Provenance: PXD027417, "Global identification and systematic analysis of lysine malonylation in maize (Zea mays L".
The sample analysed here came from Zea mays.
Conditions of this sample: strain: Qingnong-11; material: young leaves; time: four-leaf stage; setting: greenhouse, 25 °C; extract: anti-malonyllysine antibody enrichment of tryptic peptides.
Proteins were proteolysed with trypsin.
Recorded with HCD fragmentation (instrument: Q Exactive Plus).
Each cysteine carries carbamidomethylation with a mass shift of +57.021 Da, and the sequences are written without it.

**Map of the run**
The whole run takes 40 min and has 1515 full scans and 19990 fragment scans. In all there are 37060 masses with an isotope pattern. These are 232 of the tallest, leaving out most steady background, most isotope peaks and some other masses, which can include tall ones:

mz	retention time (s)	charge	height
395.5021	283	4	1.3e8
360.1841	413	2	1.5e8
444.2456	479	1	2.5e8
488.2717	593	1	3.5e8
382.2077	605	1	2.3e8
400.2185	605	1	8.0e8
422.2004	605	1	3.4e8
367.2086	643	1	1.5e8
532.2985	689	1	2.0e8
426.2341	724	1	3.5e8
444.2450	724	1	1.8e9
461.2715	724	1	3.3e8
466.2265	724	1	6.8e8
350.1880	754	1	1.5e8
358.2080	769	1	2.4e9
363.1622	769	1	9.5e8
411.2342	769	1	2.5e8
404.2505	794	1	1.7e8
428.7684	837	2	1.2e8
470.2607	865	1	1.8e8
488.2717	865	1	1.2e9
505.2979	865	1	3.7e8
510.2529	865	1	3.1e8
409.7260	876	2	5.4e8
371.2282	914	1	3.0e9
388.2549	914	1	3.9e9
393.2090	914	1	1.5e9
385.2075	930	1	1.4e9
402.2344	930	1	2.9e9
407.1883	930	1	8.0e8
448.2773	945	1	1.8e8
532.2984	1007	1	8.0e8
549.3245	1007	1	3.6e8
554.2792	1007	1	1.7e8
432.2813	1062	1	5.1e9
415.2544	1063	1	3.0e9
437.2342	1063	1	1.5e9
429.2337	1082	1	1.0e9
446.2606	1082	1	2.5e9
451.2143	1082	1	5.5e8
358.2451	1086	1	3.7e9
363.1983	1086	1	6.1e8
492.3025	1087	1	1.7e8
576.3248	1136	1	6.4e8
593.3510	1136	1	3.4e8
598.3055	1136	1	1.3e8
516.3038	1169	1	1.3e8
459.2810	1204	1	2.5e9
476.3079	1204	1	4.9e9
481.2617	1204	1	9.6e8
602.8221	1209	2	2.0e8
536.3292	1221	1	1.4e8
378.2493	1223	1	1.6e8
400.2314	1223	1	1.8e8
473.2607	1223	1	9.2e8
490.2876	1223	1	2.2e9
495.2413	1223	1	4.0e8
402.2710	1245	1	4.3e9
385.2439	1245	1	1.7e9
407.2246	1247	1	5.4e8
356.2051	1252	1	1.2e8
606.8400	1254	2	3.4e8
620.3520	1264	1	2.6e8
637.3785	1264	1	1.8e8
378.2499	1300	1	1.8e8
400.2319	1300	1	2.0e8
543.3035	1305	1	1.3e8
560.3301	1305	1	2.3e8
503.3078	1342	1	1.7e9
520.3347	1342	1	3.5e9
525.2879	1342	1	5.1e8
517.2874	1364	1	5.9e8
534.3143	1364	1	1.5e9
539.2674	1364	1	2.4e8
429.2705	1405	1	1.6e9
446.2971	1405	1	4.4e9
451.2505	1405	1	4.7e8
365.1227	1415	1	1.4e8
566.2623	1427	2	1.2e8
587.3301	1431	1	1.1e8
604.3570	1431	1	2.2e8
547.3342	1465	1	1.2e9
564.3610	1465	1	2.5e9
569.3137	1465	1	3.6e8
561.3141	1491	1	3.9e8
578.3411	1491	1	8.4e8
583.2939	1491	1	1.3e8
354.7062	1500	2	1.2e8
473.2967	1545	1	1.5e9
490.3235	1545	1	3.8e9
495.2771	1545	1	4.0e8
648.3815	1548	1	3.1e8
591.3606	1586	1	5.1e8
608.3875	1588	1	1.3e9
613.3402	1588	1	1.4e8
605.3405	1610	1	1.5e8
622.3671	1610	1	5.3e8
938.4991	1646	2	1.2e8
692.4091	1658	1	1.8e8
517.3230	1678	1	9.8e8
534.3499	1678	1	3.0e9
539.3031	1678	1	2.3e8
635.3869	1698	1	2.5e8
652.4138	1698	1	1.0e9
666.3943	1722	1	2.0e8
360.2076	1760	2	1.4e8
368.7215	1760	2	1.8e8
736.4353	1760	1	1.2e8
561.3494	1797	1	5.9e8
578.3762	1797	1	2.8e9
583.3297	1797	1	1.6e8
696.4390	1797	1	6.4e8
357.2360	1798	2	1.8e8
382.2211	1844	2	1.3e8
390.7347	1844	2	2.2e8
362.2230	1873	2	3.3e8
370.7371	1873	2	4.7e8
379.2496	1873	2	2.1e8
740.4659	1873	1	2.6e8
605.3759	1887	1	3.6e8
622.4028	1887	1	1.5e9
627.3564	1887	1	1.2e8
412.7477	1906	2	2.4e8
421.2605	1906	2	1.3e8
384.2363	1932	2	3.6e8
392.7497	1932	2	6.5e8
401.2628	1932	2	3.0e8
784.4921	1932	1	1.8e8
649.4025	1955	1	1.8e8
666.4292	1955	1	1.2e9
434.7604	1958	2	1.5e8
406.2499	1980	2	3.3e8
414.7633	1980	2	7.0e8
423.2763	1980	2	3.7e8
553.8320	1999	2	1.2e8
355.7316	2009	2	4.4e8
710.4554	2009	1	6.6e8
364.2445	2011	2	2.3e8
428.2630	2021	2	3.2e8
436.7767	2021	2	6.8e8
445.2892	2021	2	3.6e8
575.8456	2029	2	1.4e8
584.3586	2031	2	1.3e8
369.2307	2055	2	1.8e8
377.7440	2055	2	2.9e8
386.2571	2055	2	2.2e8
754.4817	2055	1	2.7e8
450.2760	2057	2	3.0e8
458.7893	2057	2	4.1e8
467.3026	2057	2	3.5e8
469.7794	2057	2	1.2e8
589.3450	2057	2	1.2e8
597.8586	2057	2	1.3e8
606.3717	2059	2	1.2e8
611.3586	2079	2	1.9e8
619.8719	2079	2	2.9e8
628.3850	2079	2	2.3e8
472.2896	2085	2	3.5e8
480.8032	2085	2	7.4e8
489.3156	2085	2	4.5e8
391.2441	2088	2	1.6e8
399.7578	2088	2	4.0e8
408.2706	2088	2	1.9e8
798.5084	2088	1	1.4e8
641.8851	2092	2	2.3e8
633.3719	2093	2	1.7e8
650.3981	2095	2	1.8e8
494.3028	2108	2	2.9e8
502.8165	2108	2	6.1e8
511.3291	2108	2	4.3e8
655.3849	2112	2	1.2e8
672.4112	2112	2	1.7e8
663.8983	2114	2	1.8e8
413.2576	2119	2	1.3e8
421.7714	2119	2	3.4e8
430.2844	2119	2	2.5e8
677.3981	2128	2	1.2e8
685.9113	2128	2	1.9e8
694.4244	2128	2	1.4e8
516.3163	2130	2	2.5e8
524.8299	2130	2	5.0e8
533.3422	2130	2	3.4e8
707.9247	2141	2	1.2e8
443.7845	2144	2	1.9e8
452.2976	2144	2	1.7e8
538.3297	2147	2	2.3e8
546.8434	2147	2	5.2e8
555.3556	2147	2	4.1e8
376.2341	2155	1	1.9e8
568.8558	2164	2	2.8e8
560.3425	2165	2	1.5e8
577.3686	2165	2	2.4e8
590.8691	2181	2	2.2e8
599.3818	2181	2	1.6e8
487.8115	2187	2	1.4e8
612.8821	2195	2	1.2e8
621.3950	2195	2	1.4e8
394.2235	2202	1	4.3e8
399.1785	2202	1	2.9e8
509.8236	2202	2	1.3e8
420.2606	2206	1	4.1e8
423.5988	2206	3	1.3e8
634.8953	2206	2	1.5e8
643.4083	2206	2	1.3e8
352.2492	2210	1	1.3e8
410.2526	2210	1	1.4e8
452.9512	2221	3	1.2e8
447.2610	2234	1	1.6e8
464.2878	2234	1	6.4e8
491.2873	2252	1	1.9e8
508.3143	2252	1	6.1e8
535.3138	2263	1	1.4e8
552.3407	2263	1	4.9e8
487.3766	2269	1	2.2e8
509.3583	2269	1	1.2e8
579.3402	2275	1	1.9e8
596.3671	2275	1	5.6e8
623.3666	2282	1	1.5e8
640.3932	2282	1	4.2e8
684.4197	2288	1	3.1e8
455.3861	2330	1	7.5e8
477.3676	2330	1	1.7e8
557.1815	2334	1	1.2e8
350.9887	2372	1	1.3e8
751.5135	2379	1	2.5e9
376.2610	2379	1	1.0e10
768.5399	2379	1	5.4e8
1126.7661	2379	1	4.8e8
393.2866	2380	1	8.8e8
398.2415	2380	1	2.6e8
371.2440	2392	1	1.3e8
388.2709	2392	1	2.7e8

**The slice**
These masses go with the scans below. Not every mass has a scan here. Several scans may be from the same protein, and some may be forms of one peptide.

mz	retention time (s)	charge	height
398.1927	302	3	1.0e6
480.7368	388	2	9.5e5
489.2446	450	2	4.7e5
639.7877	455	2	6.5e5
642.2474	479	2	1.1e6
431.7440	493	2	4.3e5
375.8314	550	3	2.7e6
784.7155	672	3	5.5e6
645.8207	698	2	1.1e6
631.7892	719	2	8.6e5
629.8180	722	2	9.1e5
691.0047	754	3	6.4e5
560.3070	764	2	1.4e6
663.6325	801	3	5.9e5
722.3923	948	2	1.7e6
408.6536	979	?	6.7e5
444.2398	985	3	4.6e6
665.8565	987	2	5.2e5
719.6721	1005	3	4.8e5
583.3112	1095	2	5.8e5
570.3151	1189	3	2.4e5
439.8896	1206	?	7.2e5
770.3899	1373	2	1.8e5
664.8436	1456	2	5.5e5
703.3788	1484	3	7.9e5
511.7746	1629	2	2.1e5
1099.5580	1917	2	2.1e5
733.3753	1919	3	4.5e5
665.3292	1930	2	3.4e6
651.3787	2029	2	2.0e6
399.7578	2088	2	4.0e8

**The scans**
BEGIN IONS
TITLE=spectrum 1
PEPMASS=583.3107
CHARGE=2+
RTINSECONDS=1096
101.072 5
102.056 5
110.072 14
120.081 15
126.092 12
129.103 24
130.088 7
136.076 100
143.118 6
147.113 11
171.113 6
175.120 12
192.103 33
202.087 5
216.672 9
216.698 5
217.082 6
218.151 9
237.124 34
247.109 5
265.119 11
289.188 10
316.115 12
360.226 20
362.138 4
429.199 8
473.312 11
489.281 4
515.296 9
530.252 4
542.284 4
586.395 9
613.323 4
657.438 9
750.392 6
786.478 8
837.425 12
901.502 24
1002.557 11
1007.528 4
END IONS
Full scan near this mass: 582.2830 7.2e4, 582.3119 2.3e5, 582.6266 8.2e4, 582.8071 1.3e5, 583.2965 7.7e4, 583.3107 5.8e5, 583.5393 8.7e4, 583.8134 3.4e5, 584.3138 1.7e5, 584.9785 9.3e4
Annotation: y1 +K = 147.113, y2 +A = 218.151, y3 +A = 289.188, y4 +A = 360.226, y5 +I = 473.312, y6 +L = 586.395, y7 +A = 657.438, y8 +E = 786.478, y9 +D = 901.502, y10 +T = 1002.557, b2 +YT = 265.119, y1-H2O = 129.103, y1-NH3 = 130.088, b2-H2O = 247.109, b3-H2O = 362.138, a2 = 237.124, int TD = 217.082, int DEA = 316.115, int DEAL = 429.199, imm(E) = 102.056, imm(Y) = 136.076
Proposed sequence: YTDEALIAAAK
Certainty: 0.99
Next best: none
From: Chaperone protein ClpC2, chloroplastic (CLPC2_0, A0A3L6GFK2)

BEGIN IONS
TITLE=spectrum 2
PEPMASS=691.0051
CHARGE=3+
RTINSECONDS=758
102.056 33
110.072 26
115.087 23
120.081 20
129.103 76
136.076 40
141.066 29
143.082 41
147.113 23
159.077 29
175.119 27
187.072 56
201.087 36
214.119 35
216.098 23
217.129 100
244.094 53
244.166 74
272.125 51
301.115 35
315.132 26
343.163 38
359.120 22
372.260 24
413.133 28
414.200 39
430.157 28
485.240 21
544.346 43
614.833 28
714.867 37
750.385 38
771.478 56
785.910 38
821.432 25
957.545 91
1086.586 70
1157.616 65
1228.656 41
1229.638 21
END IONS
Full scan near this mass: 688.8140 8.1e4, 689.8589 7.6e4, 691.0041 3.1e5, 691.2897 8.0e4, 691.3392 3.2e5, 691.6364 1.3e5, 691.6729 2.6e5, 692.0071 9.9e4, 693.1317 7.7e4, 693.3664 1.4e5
Annotation: y1 +K = 147.113, y2 +P = 244.166, y3 +K = 372.260, y5 +AT = 544.346, y8 +GAV = 771.478, y10 +GE = 957.545, y11 +E = 1086.586, y12 +A = 1157.616, y13 +A = 1228.656, y13++ = 614.833, y15++ +AE = 714.867, y16++ +A = 750.385, y17++ +A = 785.910, y18++ +A = 821.432, b2 +AD = 187.072, b3 +N = 301.115, b4 +E = 430.157, y1-H2O = 129.103, b4-NH3 = 413.133, a2 = 159.077, int AA-CO = 115.087, int AA = 143.082, int EA = 201.087, int AAA = 214.119, int NE-CO = 216.098, int NE = 244.094, int EAA = 272.125, int NEA = 315.132, int EAAA = 343.163, int DNE = 359.120, imm(E) = 102.056
Proposed sequence: ADNEAAAAEAAEGEGAVATKPK
Certainty: 0.99
Next best: none
From: Photosystem I reaction center subunit IV, chloroplastic (PSAE_1, A0A3L6E4J8)

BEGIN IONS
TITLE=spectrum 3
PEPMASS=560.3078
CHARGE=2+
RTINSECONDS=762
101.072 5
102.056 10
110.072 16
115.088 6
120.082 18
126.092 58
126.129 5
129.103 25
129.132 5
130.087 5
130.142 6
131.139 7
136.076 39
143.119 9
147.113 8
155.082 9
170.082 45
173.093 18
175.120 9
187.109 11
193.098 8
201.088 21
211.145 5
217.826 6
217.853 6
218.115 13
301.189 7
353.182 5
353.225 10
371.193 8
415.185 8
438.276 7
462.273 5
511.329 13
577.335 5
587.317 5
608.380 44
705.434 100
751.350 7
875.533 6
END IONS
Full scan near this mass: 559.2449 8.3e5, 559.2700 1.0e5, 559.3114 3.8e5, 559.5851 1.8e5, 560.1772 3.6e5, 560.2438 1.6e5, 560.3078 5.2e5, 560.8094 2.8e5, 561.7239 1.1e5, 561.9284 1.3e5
Annotation: y1 +K = 147.113, y3 +GP = 301.189, y5 +PI = 511.329, y6 +P = 608.380, y7 +P = 705.434, y7++ = 353.225, b2 +AE = 201.088, b3 +K(+86.00) = 415.185, y1-H2O = 129.103, y1-NH3 = 130.087, a2 = 173.093, int PPPIG = 462.273, imm(E) = 102.056
Proposed sequence: AEK(+86.00)PPPIGPK
Certainty: 0.99
Next best: none
From: Photosystem I reaction center subunit IV, chloroplastic (PSAE_1, A0A3L6E4J8)

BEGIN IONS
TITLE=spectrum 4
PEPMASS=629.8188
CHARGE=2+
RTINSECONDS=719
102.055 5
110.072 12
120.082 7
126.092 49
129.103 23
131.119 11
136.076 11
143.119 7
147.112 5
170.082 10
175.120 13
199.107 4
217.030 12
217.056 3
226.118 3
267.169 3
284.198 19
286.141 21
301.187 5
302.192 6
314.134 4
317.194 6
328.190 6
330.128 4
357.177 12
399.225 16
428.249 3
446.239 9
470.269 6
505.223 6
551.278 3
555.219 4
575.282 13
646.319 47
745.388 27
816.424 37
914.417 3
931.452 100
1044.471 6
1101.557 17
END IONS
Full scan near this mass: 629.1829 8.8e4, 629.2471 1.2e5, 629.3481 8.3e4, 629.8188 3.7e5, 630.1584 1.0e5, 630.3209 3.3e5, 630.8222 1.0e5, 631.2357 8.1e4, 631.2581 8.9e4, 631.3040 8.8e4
Annotation: y1 +R = 175.120, y3 +AA = 317.194, y4 +E = 446.239, y5 +E = 575.282, y6 +A = 646.319, y7 +V = 745.388, y8 +A = 816.424, y9 +D = 931.452, b2 +IK(+86.00) = 328.190, int DAV = 286.141, int K(+86.00)D = 330.128, int DAVA = 357.177, imm(E) = 102.055
Proposed sequence: IK(+86.00)DAVAEEAAR
Certainty: 0.99
Next best: none
From: Phenolic glucoside malonyltransferase 1 (ZEAMMB73_Zm00001d014530, A0A1D6GU17)

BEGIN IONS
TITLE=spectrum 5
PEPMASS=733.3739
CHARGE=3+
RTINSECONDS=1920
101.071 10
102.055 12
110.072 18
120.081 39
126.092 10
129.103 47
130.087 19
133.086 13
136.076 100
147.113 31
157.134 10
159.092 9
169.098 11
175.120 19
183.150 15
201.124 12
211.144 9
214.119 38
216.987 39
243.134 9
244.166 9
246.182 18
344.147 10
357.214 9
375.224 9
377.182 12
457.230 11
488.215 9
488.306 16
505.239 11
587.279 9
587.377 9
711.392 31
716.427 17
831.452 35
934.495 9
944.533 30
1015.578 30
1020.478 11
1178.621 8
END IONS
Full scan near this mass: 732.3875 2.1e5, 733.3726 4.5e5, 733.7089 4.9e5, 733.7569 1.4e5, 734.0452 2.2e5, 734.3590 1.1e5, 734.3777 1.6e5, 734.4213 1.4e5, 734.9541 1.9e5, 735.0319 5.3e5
Annotation: y1 +K = 147.113, y2 +V = 246.182, y3 +E = 375.224, y4 +L = 488.306, y5 +V = 587.377, y6 +E = 716.427, y7 +D = 831.452, y8 +L = 944.533, y9 +A = 1015.578, y10 +Y = 1178.621, b2 +VN = 214.119, b3 +Y = 377.182, b5 +AG = 505.239, b10 = 1020.478, y1-H2O = 129.103, y1-NH3 = 130.087, y3-H2O = 357.214, b5-NH3 = 488.215, b6-NH3 = 587.279, int LE = 243.134, int DEV = 344.147, int LDEV = 457.230, imm(E) = 102.055, imm(Y) = 136.076
Proposed sequence: VNYAGVSTNNYALDEVLEVK
Certainty: 0.99
Next best: none
From: Photosystem I reaction center subunit IV, chloroplastic (PSAE_1, A0A3L6E4J8)

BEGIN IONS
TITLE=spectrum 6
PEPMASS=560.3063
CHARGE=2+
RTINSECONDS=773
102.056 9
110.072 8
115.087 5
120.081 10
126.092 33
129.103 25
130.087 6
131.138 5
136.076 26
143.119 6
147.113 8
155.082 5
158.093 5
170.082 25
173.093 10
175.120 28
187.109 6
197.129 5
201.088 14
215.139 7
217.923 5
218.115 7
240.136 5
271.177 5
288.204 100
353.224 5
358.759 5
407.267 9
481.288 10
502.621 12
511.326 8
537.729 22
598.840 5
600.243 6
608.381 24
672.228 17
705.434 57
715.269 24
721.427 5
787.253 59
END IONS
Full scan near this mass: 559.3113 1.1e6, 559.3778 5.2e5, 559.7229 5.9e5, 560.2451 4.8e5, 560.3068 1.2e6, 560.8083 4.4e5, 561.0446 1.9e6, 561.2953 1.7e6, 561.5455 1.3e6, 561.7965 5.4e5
Same precursor as scan 3 and at about the same time. The peaks in common include scan 3's b2, y1, y5, y6, y7 and y7++.
Annotation: y1 +K = 147.113, y5 = 511.326, y6 +P = 608.381, y7 +P = 705.434, y7++ = 353.224, b2 +AE = 201.088, y1-H2O = 129.103, y1-NH3 = 130.087, a2 = 173.093, imm(E) = 102.056
Proposed sequence: AEK(+86.00)PPPIGPK
Certainty: 0.99
Next best: none
From: Photosystem I reaction center subunit IV, chloroplastic (PSAE_1, A0A3L6E4J8)

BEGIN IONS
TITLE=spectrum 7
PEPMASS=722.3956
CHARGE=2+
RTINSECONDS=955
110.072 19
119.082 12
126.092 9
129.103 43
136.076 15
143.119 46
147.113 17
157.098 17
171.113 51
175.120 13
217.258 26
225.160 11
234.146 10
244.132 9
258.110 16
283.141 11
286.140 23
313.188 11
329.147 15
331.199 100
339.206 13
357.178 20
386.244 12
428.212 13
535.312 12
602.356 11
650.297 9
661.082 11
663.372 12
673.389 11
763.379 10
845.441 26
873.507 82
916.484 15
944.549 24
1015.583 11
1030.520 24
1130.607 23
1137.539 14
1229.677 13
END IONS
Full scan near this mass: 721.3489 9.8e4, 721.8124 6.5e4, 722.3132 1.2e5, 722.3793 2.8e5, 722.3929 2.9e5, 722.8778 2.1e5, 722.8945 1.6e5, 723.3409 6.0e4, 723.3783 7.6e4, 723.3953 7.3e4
Annotation: y1 +K = 147.113, y2 +S = 234.146, y3 +P = 331.199, y6 +ASI = 602.356, y7 +A = 673.389, y9 +GN(+0.98) = 845.441, y10 +A = 916.484, y11 +N = 1030.520, b2 +GV = 157.098, b3 +S = 244.132, y3-H2O = 313.188, b4-H2O = 283.141, a2 = 129.103, int N(+0.98)AA = 258.110
Proposed sequence: GVSGLNAGN(+0.98)AASIPSK
Certainty: 0.90
Next best: none
From: Non-specific lipid-transfer protein (B6SY96)

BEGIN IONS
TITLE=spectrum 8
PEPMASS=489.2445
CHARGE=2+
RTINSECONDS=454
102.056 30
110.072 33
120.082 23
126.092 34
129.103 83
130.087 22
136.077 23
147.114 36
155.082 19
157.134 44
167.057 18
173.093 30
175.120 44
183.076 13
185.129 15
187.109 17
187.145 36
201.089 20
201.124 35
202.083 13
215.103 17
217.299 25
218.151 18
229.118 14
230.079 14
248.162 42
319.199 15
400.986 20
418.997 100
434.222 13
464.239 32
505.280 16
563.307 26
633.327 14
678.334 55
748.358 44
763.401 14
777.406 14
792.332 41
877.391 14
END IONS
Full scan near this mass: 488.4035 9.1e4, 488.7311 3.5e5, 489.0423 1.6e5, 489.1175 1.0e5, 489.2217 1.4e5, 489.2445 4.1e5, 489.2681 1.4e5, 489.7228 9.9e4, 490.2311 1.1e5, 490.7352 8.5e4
Annotation: y1 +K = 147.114, y2 +T = 248.162, y4 +TD = 464.239, y5 +V = 563.307, y6 +D = 678.334, y7 +V = 777.406, b2 +EA = 201.089, y1-H2O = 129.103, y1-NH3 = 130.087, b2-H2O = 183.076, a1 = 102.056, a2 = 173.093
Proposed sequence: EAVDVTDTK
Certainty: 0.98
Next best: none
From: EF-hand domain-containing protein (LOC100285177, A0A804QKR4)

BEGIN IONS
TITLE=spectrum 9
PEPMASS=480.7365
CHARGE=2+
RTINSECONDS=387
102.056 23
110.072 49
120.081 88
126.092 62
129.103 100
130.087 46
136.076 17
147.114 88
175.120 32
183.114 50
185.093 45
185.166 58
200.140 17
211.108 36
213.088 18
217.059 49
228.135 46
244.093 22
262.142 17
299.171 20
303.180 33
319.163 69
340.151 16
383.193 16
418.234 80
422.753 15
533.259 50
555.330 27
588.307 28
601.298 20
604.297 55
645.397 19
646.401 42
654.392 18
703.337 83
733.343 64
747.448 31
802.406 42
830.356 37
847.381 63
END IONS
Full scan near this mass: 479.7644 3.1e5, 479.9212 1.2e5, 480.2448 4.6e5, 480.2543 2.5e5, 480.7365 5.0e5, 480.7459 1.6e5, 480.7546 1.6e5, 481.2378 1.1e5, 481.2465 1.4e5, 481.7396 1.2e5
Annotation: y1 +K = 147.114, y2 +D = 262.142, y3 +G = 319.163, y4 +V = 418.234, y5 +D = 533.259, y6 +A = 604.297, y7 +E = 733.343, y8 +N = 847.381, b2 +LN = 228.135, y1-H2O = 129.103, y1-NH3 = 130.087, y8-NH3 = 830.356, b2-NH3 = 211.108, b3-NH3 = 340.151, a2 = 200.140, int NE = 244.093, imm(E) = 102.056
Proposed sequence: LNEADVGDK
Certainty: 0.99
Next best: none
From: Elongation factor P (efp_1, A0A3L6G9K9)

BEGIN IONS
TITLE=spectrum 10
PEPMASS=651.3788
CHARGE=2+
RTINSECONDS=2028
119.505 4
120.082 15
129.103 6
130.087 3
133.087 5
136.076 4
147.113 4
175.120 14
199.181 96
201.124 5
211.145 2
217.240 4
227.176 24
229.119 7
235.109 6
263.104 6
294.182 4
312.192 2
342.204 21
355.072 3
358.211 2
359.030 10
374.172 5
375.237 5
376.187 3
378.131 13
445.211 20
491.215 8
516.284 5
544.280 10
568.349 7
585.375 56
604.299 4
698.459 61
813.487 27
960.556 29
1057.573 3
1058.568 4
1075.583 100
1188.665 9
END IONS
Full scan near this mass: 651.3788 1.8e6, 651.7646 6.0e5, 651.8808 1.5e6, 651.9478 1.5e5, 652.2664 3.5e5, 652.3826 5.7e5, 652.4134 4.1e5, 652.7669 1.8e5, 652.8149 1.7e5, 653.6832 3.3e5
Annotation: y1 +R = 175.120, y3 +TV = 375.237, y5 +PI = 585.375, y6 +L = 698.459, y7 +D = 813.487, y8 +F = 960.556, y9 +D = 1075.583, y10 +I = 1188.665, b2 +II = 227.176, b3 +D = 342.204, b5 +FD = 604.299, y3-NH3 = 358.211, y5-NH3 = 568.349, y9-H2O = 1057.573, a2 = 199.181, int TV = 201.124, int LP = 211.145, int ID = 229.119, int DF-CO = 235.109, int DF = 263.104, int PIT-H2O = 294.182, int PIT = 312.192, int IDF = 376.187, int DFD = 378.131, int IDFD = 491.215, imm(F) = 120.082
Proposed sequence: IIDFDLPITVR
Certainty: 0.99
Next best: none
From: Elongation factor P (efp_1, A0A3L6G9K9)

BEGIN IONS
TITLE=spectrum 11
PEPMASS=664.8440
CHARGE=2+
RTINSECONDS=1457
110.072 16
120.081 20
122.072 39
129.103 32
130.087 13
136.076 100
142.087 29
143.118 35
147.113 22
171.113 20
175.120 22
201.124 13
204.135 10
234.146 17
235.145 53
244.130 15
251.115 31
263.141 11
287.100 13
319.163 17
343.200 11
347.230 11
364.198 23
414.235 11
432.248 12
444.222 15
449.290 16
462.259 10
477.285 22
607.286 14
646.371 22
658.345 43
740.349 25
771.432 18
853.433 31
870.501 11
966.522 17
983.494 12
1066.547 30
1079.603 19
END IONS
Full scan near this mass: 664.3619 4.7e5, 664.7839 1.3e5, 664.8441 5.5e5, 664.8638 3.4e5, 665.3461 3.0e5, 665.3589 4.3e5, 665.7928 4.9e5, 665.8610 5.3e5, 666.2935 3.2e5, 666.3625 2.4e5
Annotation: y1 +K = 147.113, y9 = 1066.547, b2 +VY = 263.141, y1-H2O = 129.103, y1-NH3 = 130.087, a2 = 235.145, imm(Y) = 136.076
Proposed sequence: VYSDLNVDYLK
Certainty: 0.30
Next best: VYSDLNVDYIK, probability 0.30; anything else, probability 0.40
The I/L forms fit the peaks equally well.
From: PGR5-like protein 1B chloroplastic (LOC100273908, B4FTA7), if the peptide is right

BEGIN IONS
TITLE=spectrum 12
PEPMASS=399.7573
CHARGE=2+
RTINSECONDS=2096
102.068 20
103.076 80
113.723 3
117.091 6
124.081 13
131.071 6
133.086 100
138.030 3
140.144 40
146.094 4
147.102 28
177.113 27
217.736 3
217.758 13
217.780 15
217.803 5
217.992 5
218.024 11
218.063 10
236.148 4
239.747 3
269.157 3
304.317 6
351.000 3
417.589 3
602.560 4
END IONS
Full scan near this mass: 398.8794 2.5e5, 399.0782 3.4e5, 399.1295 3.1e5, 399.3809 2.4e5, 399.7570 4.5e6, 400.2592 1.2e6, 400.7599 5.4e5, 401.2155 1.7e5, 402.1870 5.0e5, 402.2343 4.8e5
Annotation: nothing assigned
Proposed sequence: unidentified

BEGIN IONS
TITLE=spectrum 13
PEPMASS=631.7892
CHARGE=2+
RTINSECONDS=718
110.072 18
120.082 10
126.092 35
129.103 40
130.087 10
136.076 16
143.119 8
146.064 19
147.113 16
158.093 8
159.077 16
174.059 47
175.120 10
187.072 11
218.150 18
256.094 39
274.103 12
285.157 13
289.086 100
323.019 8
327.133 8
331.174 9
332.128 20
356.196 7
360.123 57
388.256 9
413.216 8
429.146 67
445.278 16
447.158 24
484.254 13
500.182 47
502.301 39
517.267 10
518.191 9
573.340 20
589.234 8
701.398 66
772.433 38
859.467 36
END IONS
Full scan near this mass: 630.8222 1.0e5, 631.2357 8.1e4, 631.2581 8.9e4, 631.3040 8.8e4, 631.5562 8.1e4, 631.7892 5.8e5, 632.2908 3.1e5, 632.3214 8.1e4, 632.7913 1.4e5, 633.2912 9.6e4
Annotation: y1 +K = 147.113, y2 +A = 218.150, b1 +(+42.01)-M = 174.059, b2 +D = 289.086, b3 +A = 360.123, b4 +S = 447.158, b5 +A = 518.191, b6 +A = 589.234, y1-H2O = 129.103, y1-NH3 = 130.087, b4-H2O = 429.146, b5-H2O = 500.182, a1 = 146.064, a3 = 332.128, int AS = 159.077, int DA = 187.072, int DAS-H2O = 256.094, int DAS = 274.103
Proposed sequence: (+42.01)-MDASAAGAGGK(+86.00)AK
Certainty: 0.99
Next best: none
From: Histone H2A (B6U5W4)

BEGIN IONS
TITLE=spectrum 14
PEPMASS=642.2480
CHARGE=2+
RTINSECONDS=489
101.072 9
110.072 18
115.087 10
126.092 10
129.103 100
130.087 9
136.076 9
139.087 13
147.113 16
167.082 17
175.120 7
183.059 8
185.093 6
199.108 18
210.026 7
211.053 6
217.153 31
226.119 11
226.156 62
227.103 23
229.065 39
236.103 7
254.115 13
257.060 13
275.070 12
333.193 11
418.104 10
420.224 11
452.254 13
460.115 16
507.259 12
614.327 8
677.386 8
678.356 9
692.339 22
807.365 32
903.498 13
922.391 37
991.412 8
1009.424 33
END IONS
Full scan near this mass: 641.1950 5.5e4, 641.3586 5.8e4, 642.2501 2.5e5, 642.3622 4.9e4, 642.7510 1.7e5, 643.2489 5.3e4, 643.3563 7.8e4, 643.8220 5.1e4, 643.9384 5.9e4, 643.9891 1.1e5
Annotation: nothing assigned
Proposed sequence: no reliable match

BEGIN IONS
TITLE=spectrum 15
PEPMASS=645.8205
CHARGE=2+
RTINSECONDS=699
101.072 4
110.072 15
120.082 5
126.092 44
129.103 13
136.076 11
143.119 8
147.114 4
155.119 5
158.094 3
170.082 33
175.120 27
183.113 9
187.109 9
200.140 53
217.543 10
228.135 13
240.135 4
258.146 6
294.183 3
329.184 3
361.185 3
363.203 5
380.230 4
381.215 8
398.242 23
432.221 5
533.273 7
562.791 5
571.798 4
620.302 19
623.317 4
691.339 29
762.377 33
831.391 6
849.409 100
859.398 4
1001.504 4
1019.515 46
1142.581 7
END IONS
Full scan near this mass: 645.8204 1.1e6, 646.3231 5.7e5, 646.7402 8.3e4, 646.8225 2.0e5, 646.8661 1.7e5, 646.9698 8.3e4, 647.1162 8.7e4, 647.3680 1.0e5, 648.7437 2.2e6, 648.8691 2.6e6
Annotation: y1 +R = 175.120, y3 +AD = 361.185, y4 +A = 432.221, y5 +T = 533.273, y6 +S = 620.302, y7 +A = 691.339, y8 +A = 762.377, y9 +S = 849.409, b2 +NL = 228.135, y1-NH3 = 158.094, y9-H2O = 831.391, a2 = 200.140
Proposed sequence: NLK(+86.00)SAASTAADR
Certainty: 0.99
Next best: none
From: Non-specific lipid-transfer protein (B6SY96)

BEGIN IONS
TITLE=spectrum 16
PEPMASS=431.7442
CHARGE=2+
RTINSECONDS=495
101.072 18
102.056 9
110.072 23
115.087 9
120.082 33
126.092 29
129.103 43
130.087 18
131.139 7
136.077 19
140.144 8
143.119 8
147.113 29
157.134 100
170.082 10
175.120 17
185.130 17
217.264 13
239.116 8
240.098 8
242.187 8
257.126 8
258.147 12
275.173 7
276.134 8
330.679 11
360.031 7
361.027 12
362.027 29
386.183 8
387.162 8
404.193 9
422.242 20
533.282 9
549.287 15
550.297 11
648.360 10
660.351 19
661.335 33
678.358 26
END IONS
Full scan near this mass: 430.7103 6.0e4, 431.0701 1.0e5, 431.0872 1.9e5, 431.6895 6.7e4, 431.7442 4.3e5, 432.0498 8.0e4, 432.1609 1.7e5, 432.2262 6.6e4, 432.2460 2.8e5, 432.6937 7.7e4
Annotation: y1 +K = 147.113, y2 +Q = 275.173, y3 +F = 422.242, y4 +Q = 550.297, y5 +Q = 678.358, b2 +AI = 185.130, y1-H2O = 129.103, y1-NH3 = 130.087, y2-NH3 = 258.147, y5-NH3 = 661.335, a2 = 157.134, int QQ = 257.126, int QF = 276.134, int QQF = 404.193, imm(Q) = 101.072, imm(F) = 120.082
Proposed sequence: AIQQFQK
Certainty: 0.95
Next best: none
From: Tetratricopeptide repeat domain-containing protein PYG7, chloroplastic (PYG7, C0PEY7)

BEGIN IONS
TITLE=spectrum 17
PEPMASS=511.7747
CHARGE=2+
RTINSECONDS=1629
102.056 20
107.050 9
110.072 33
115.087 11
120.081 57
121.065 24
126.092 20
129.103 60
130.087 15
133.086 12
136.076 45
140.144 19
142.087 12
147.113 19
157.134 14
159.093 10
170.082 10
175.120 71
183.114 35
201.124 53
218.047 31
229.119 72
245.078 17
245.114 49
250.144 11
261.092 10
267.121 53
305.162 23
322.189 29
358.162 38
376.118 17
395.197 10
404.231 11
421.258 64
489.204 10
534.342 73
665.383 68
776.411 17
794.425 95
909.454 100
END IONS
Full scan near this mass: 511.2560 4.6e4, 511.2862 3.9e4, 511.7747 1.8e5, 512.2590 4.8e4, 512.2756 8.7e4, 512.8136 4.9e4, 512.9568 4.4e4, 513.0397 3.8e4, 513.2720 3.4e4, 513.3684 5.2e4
Annotation: y1 +R = 175.120, y2 +F = 322.189, y3 +V = 421.258, y4 +I = 534.342, y5 +M = 665.383, y6 +E = 794.425, y7 +D = 909.454, b2 +LD = 229.119, b3 +E = 358.162, b4 +M = 489.204, y2-NH3 = 305.162, y3-NH3 = 404.231, y6-H2O = 776.411, a2 = 201.124, int DE = 245.078, int EM = 261.092, int DEM = 376.118, imm(E) = 102.056, imm(F) = 120.081
Proposed sequence: LDEMIVFR
Certainty: 0.99
Next best: none
From: Chaperone protein ClpC2, chloroplastic (CLPC2_0, A0A3L6GFK2)

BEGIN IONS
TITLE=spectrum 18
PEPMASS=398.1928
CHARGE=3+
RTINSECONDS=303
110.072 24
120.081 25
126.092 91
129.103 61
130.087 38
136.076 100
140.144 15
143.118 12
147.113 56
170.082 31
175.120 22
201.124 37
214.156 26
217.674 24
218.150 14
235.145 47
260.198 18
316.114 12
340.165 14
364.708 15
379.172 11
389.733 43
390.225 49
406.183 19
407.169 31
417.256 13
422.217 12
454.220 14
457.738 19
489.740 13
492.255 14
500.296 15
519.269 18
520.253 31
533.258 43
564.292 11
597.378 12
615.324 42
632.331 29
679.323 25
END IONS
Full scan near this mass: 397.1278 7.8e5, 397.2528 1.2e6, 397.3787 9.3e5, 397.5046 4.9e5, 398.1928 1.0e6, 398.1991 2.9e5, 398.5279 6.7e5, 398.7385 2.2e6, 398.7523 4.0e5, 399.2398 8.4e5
Annotation: y1 +R = 175.120, y3 +NK = 417.256, y4 +M(+15.99) = 564.292, y5 +D = 679.323, y5++ = 340.165, y7++ +DI = 454.220, y8++ +A = 489.740, y4-CH4SO = 500.296, y5-CH4SO = 615.324, y7-CH4SO++ = 422.217, y8-CH4SO++ = 457.738
Proposed sequence: K(+86.00)ADIDM(+15.99)NKR
Certainty: 0.90
Next best: none
From: 40S ribosomal protein S18 (RPS18A_1, A0A3L6ET84)

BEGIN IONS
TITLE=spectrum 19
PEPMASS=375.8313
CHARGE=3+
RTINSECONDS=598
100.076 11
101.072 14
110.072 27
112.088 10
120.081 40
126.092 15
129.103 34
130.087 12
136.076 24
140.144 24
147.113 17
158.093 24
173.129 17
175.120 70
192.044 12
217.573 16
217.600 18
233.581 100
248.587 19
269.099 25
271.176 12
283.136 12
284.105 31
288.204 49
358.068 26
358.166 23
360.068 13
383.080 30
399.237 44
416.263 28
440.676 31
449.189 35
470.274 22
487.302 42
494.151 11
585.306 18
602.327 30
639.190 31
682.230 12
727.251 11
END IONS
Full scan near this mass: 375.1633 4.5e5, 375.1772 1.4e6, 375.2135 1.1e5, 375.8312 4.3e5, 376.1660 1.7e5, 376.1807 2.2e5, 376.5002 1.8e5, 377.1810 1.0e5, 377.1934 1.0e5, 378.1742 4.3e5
Annotation: nothing assigned
Proposed sequence: unidentified

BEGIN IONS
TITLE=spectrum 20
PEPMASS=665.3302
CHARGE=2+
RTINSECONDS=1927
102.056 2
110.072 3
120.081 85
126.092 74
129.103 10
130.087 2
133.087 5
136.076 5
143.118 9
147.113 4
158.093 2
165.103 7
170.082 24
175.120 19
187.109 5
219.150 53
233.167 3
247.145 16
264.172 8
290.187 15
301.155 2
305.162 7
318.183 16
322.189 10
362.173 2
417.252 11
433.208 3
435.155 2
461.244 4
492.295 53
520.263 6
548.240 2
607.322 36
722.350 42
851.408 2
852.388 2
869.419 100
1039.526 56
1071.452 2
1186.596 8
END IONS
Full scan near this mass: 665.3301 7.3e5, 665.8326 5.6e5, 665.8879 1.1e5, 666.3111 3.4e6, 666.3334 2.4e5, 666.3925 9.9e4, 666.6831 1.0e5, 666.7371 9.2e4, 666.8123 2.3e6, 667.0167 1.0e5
Annotation: y1 +R = 175.120, y2 +F = 322.189, y4 +GI = 492.295, y5 +D = 607.322, y6 +D = 722.350, y7 +F = 869.419, b2 +VF = 247.145, b3 +K(+86.00) = 461.244, b5++ +FD = 362.173, y1-NH3 = 158.093, y2-NH3 = 305.162, y7-H2O = 851.408, y7-NH3 = 852.388, a2 = 219.150, int GIF = 318.183, int DGIF = 433.208, int FDDG = 435.155, imm(F) = 120.081
Proposed sequence: VFK(+86.00)FDDGIFR
Certainty: 0.99
Next best: none
From: Natterin-4 (NATT4_1, A0A3L6G345)

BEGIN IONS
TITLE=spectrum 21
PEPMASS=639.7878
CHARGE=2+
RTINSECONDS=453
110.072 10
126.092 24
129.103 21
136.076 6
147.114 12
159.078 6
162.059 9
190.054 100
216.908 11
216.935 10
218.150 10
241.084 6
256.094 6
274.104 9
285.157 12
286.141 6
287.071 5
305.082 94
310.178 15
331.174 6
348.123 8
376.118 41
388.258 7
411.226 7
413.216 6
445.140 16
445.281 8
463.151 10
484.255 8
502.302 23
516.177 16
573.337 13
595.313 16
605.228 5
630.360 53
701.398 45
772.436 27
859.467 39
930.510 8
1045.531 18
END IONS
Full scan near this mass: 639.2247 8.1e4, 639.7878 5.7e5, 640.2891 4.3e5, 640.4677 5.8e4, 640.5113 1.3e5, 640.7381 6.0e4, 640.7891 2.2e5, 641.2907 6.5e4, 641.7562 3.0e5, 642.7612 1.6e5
Against scan 13, this peptide measures about 16.00 Da heavier. Recurring here: that scan's y1 and y2. Shifted by that mass: that scan's b1 to 190.054, b2 to 305.082, b3 to 376.118, b4 to 463.151, b6 to 605.228.
Annotation: y1 +K = 147.114, y2 +A = 218.150, b1 +(+42.01)-M(+15.99) = 190.054, b2 +D = 305.082, b3 +A = 376.118, b4 +S = 463.151, b6 +AA = 605.228, y1-H2O = 129.103, b2-CH4SO = 241.084, b2-H2O = 287.071, b4-H2O = 445.140, b5-H2O = 516.177, a1 = 162.059, a3 = 348.123, int AS = 159.078, int DAS-H2O = 256.094, int DAS = 274.104, int K(+86.00)A = 286.141
Proposed sequence: (+42.01)-M(+15.99)DASAAGAGGK(+86.00)AK
Certainty: 0.99
Next best: none
From: Histone H2A (B6U5W4)

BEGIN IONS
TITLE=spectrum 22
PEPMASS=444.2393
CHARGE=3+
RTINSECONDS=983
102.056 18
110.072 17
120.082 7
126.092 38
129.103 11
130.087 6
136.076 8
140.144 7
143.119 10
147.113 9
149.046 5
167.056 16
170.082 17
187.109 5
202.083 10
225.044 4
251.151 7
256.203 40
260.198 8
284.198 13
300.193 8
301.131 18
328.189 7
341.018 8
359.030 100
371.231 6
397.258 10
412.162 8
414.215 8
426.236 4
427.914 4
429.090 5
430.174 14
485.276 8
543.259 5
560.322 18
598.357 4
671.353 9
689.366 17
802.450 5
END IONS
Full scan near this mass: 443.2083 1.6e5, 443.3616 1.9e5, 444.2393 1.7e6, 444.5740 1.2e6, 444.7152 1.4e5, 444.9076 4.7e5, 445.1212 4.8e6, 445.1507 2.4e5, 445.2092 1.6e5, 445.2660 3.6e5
Annotation: y1 +K = 147.113, y2 +L = 260.198, y3 +H = 397.258, y4 +Y = 560.322, y5 +E = 689.366, y6 +I = 802.450, b2 +K(+86.00)I = 328.189, y1-H2O = 129.103, y1-NH3 = 130.087, y5-H2O = 671.353, a1 = 187.109, a2 = 300.193, int EYH-H2O = 412.162, int YHL = 414.215, int EYH = 430.174, int IEYH = 543.259, imm(E) = 102.056, imm(H) = 110.072, imm(Y) = 136.076
Proposed sequence: K(+86.00)ISNIEYHLK
Certainty: 0.99
Next best: none
From: Natterin-4 (NATT4_1, A0A3L6G345)

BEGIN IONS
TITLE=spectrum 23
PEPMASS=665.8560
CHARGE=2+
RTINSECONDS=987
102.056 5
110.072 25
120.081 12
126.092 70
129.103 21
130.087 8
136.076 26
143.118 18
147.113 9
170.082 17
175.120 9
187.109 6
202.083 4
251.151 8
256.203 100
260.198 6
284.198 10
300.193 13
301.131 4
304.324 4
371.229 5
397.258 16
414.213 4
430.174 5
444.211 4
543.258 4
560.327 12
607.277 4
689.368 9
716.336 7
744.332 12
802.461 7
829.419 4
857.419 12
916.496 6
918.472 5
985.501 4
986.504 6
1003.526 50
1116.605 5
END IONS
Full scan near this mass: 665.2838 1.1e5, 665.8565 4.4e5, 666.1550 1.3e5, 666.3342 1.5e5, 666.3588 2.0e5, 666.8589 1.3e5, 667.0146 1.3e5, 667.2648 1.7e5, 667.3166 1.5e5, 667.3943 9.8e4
Same neutral mass as scan 22, in a different charge state and at about the same time. Shared peaks include that scan's y1, y2, y3, y4, y5 and y6.
Annotation: y1 +K = 147.113, y2 +L = 260.198, y3 +H = 397.258, y4 +Y = 560.327, y5 +E = 689.368, y6 +I = 802.461, y7 +N = 916.496, y8 +S = 1003.526, y9 +I = 1116.605, y1-H2O = 129.103, y1-NH3 = 130.087, y8-H2O = 985.501, y8-NH3 = 986.504, a1 = 187.109, a2 = 300.193, int YHL = 414.213, int EYH = 430.174, int SNIE = 444.211, int IEYH = 543.258, imm(E) = 102.056, imm(H) = 110.072, imm(Y) = 136.076
Proposed sequence: K(+86.00)ISNIEYHLK
Certainty: 0.99
Next best: none
From: Natterin-4 (NATT4_1, A0A3L6G345)

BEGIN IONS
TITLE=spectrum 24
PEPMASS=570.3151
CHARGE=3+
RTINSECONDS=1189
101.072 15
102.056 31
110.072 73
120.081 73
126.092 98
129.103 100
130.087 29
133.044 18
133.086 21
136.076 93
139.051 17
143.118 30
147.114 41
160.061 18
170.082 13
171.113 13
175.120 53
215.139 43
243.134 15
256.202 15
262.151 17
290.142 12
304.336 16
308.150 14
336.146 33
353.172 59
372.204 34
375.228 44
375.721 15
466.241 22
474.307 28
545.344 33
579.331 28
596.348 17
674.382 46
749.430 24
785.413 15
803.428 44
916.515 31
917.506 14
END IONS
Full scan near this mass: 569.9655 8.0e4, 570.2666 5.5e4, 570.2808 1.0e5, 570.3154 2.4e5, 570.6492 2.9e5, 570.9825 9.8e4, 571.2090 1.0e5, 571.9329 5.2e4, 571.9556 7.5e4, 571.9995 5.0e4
Annotation: y1 +R = 175.120, y2 +S = 262.151, y4 +VL = 474.307, y5 +A = 545.344, y6 +E = 674.382, y7 +E = 803.428, y8 +I = 916.515, b4 = 466.241, b5 +I = 579.331, y7-H2O = 785.413, imm(E) = 102.056, imm(H) = 110.072, y8 13C = 917.506
Proposed sequence: KEAHIK(+86.00)IEEAVLSR
Certainty: 0.99
Next best: none
From: Natterin-4 (NATT4_1, A0A3L6G345)

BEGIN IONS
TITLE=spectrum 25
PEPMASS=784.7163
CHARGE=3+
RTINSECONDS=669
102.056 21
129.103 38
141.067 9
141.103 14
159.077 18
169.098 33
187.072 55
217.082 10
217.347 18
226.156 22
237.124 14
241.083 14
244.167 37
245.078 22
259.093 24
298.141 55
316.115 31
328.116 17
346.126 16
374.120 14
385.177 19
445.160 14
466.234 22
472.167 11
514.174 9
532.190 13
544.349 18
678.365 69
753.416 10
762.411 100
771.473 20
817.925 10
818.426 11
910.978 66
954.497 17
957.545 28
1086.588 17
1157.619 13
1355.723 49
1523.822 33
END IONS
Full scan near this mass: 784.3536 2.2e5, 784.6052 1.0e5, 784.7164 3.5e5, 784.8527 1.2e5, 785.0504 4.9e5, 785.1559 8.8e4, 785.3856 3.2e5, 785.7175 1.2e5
Annotation: y2 +PK = 244.167, y5 +ATK = 544.349, y8 +GAV = 771.473, y10 +GE = 957.545, y11 +E = 1086.588, y12 +A = 1157.619, y14 +PT = 1355.723, y14++ = 678.365, y16 +PA = 1523.822, y16++ = 762.411, y19++ +PAE = 910.978, y20++ +S = 954.497, b2 +AD = 187.072, b3 +E = 316.115, b4 +E = 445.160, b5 +S = 532.190, y1-H2O = 129.103, y2-H2O = 226.156, y17-H2O++ = 817.925, y17-NH3++ = 818.426, b5-H2O = 514.174, a2 = 159.077, int PA-CO = 141.103, int PA = 169.098, int ES = 217.082, int EE-H2O = 241.083, int DE = 245.078, int EE = 259.093, int PAE = 298.141, int EES-H2O = 328.116, int EES = 346.126, int DEE = 374.120, int ESPA = 385.177, int PAEPA = 466.234, imm(E) = 102.056
Proposed sequence: ADEESPAEPAPTAEGEGAVATKPK
Certainty: 0.99
Next best: none
From: a variant or close relative of Photosystem I reaction center subunit IV, chloroplastic (PSAE_1, A0A3L6E4J8)

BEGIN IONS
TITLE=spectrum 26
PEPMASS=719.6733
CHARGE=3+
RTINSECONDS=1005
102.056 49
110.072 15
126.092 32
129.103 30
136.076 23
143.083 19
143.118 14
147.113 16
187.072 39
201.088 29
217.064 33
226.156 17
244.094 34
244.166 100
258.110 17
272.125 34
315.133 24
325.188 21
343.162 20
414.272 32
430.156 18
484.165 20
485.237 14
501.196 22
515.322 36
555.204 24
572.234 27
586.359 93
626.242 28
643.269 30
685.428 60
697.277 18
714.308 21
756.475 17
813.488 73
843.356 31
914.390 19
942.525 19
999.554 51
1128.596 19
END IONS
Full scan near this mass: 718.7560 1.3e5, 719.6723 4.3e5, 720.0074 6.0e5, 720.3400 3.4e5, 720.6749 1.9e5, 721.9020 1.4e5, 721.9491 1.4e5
Against scan 2, the neutral mass is about 86.00 Da heavier. Shared peaks include scan 2's b2, b4, y1 and y2.
Annotation: y1 +K = 147.113, y2 +P = 244.166, b2 +AD = 187.072, b4 +NE = 430.156, b5 +A = 501.196, b6 +A = 572.234, b7 +A = 643.269, b8 +A = 714.308, b9 +E = 843.356, b10 +A = 914.390, y1-H2O = 129.103, y2-H2O = 226.156, b5-NH3 = 484.165, b6-NH3 = 555.204, b7-NH3 = 626.242, b8-NH3 = 697.277, int GEG = 244.094, int AEG = 258.110, int EAA = 272.125, int NEA = 315.133, int EAAA = 343.162, imm(E) = 102.056
Proposed sequence: ADNEAAAAEAAEGEGAVATK(+86.00)PK
Certainty: 0.90
Next best: none
From: Photosystem I reaction center subunit IV, chloroplastic (PSAE_1, A0A3L6E4J8)

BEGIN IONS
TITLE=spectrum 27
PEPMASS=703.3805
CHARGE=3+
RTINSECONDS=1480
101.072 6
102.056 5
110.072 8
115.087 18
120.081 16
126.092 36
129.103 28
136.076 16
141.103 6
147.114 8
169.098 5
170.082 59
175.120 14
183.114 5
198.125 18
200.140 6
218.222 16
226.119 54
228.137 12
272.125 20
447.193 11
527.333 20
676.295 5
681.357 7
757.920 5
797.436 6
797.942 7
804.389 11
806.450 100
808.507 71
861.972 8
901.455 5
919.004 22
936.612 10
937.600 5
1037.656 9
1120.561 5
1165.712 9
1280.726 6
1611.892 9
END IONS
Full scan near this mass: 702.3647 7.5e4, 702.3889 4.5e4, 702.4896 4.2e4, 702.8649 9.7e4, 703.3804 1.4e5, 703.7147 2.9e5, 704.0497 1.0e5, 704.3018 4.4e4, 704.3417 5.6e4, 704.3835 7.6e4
Annotation: y1 +R = 175.120, y5 = 527.333, y8 +PAL = 808.507, y9 +K = 936.612, y10 +T = 1037.656, y11 +Q = 1165.712, y12 +D = 1280.726, y14++ +SF = 757.920, y15 +P = 1611.892, y15++ = 806.450, y17++ +PQ = 919.004, b2 +GK(+86.00) = 272.125, y15-H2O++ = 797.436, y15-NH3++ = 797.942, y16-NH3++ = 861.972, int PA-CO = 141.103, int PA = 169.098, int PQ-CO = 198.125, int PQ = 226.119, int PSFD = 447.193, int PSFDQT = 676.295, imm(Q) = 101.072, imm(F) = 120.081, y9 13C = 937.600
Proposed sequence: GK(+86.00)PQPSFDQTKPALPALAR
Certainty: 0.99
Next best: none
From: Importin subunit alpha (ZEAMMB73_Zm00001d008345, A0A1D6FC42)

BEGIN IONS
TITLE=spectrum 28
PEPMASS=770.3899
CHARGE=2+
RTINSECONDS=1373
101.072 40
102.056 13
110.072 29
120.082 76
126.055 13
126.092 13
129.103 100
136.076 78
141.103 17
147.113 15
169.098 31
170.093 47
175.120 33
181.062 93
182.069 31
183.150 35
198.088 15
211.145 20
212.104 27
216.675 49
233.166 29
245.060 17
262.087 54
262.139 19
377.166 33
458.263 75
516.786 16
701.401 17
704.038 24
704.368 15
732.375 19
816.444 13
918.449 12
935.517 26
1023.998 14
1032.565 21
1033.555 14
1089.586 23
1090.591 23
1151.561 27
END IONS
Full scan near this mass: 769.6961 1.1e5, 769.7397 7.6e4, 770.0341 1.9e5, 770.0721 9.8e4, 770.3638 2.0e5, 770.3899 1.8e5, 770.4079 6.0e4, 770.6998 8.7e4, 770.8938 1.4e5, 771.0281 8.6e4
Annotation: y1 +K = 147.113, y2 +D = 262.139, y4 +PV = 458.263, y8 = 816.444, y11 +GDY = 1151.561, y1-H2O = 129.103, a2 = 233.166, imm(Q) = 101.072, imm(F) = 120.082, imm(Y) = 136.076
Proposed sequence: IFQGDYSTGLPVDK
Certainty: 0.90
Next best: none
From: 6-phosphogluconate dehydrogenase, decarboxylating (pdh1, O81237)

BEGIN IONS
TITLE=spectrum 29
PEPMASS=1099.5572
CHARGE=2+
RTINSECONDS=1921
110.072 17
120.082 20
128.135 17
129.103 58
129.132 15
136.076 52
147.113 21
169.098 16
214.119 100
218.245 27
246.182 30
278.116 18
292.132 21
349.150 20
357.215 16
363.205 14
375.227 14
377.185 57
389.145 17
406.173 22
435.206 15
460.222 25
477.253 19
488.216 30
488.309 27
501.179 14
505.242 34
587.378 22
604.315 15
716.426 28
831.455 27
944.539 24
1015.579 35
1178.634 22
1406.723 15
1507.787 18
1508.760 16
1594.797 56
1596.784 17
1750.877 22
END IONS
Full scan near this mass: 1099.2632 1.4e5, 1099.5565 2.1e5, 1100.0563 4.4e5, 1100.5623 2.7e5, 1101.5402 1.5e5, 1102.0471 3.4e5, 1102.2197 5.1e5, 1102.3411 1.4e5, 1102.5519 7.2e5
The same neutral mass as scan 5, at another charge and at about the same time. Recurring here: scan 5's y3, y4, y5, y6, y7, y8, y9 and y10.
Annotation: y1 +K = 147.113, y2 +V = 246.182, y3 +E = 375.227, y4 +L = 488.309, y5 +V = 587.378, y6 +E = 716.426, y7 +D = 831.455, y8 +L = 944.539, y9 +A = 1015.579, y10 +Y = 1178.634, y12 +NN = 1406.723, y13 +T = 1507.787, y14 +S = 1594.797, y16 +GV = 1750.877, b2 +VN = 214.119, b3 +Y = 377.185, b5 +AG = 505.242, b6 +V = 604.315, y1-H2O = 129.103, y3-H2O = 357.215, b5-NH3 = 488.216, a5 = 477.253, int NY = 278.116, int YAG = 292.132, int NYA = 349.150, int NYAG = 406.173, imm(Y) = 136.076
Proposed sequence: VNYAGVSTNNYALDEVLEVK
Certainty: 0.99
Next best: none
From: Photosystem I reaction center subunit IV, chloroplastic (PSAE_1, A0A3L6E4J8)

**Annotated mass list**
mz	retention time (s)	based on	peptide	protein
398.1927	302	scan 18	K(+86.00)ADIDM(+15.99)NKR	40S ribosomal protein S18 (A0A3L6ET84)
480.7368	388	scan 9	LNEADVGDK	Elongation factor P (A0A3L6G9K9)
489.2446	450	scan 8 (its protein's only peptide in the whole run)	EAVDVTDTK	EF-hand domain-containing protein (A0A804QKR4) (rests on one peptide)
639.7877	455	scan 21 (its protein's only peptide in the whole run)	(+42.01)-M(+15.99)DASAAGAGGK(+86.00)AK	Histone H2A (B6U5W4) (rests on one peptide)
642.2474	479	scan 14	not assigned	-
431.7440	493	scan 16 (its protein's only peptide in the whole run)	AIQQFQK	PYG7 (rests on one peptide)
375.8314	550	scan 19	not assigned	-
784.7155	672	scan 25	ADEESPAEPAPTAEGEGAVATKPK	a variant or close relative of Photosystem I reaction center subunit IV, chloroplastic (A0A3L6E4J8)
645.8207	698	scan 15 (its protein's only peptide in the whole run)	NLK(+86.00)SAASTAADR	Non-specific lipid-transfer protein (B6SY96) (rests on one peptide)
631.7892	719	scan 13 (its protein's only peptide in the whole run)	(+42.01)-MDASAAGAGGK(+86.00)AK	Histone H2A (B6U5W4) (rests on one peptide)
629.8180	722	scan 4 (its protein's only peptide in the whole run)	IK(+86.00)DAVAEEAAR	Phenolic glucoside malonyltransferase 1 (A0A1D6GU17) (rests on one peptide)
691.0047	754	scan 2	ADNEAAAAEAAEGEGAVATKPK	Photosystem I reaction center subunit IV, chloroplastic (A0A3L6E4J8)
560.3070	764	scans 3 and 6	AEK(+86.00)PPPIGPK	Photosystem I reaction center subunit IV, chloroplastic (A0A3L6E4J8)
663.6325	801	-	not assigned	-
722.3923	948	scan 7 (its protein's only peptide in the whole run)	GVSGLNAGN(+0.98)AASIPSK	Non-specific lipid-transfer protein (B6SY96) (rests on one peptide)
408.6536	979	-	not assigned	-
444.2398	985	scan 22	K(+86.00)ISNIEYHLK	Natterin-4 (A0A3L6G345)
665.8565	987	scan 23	K(+86.00)ISNIEYHLK	Natterin-4 (A0A3L6G345)
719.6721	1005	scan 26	ADNEAAAAEAAEGEGAVATK(+86.00)PK	Photosystem I reaction center subunit IV, chloroplastic (A0A3L6E4J8)
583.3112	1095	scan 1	YTDEALIAAAK	Chaperone protein ClpC2, chloroplastic (A0A3L6GFK2)
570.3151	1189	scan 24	KEAHIK(+86.00)IEEAVLSR	Natterin-4 (A0A3L6G345)
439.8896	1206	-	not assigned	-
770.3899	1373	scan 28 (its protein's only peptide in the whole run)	IFQGDYSTGLPVDK	pdh1 (rests on one peptide)
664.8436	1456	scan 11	VYSDLNVDYLK (only a guess)	PGR5-like protein 1B chloroplastic (B4FTA7), if the peptide is right
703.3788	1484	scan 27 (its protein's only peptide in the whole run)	GK(+86.00)PQPSFDQTKPALPALAR	Importin subunit alpha (A0A1D6FC42) (rests on one peptide)
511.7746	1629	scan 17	LDEMIVFR	Chaperone protein ClpC2, chloroplastic (A0A3L6GFK2)
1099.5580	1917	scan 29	VNYAGVSTNNYALDEVLEVK	Photosystem I reaction center subunit IV, chloroplastic (A0A3L6E4J8)
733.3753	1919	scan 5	VNYAGVSTNNYALDEVLEVK	Photosystem I reaction center subunit IV, chloroplastic (A0A3L6E4J8)
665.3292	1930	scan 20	VFK(+86.00)FDDGIFR	Natterin-4 (A0A3L6G345)
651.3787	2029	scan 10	IIDFDLPITVR	Elongation factor P (A0A3L6G9K9)
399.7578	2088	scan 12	likely an ethoxylated polymer, one of a series with steps of C2H4O	-

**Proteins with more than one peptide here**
- Scans 1 and 17: 2 peptides of Chaperone protein ClpC2, chloroplastic (CLPC2_0, A0A3L6GFK2). These scans cover residues 471-481 and 819-826 of its 935 residues.
- Scans 2, 3, 5, 6, 25, 26 and 29: 4 peptides of Photosystem I reaction center subunit IV, chloroplastic (PSAE_1, A0A3L6E4J8) or of its close relatives.
- Scans 7 and 15: 2 peptides of Non-specific lipid-transfer protein (B6SY96). These scans cover residues 63-74 and 87-102 of its 123 residues.
- Scans 9 and 10: 2 peptides of Elongation factor P (efp_1, A0A3L6G9K9). These scans cover residues 286-294 and 313-323 of its 377 residues.
- Scans 20, 22, 23 and 24: 3 peptides of Natterin-4 (NATT4_1, A0A3L6G345). These scans cover residues 186-209 and 342-351 of its 372 residues.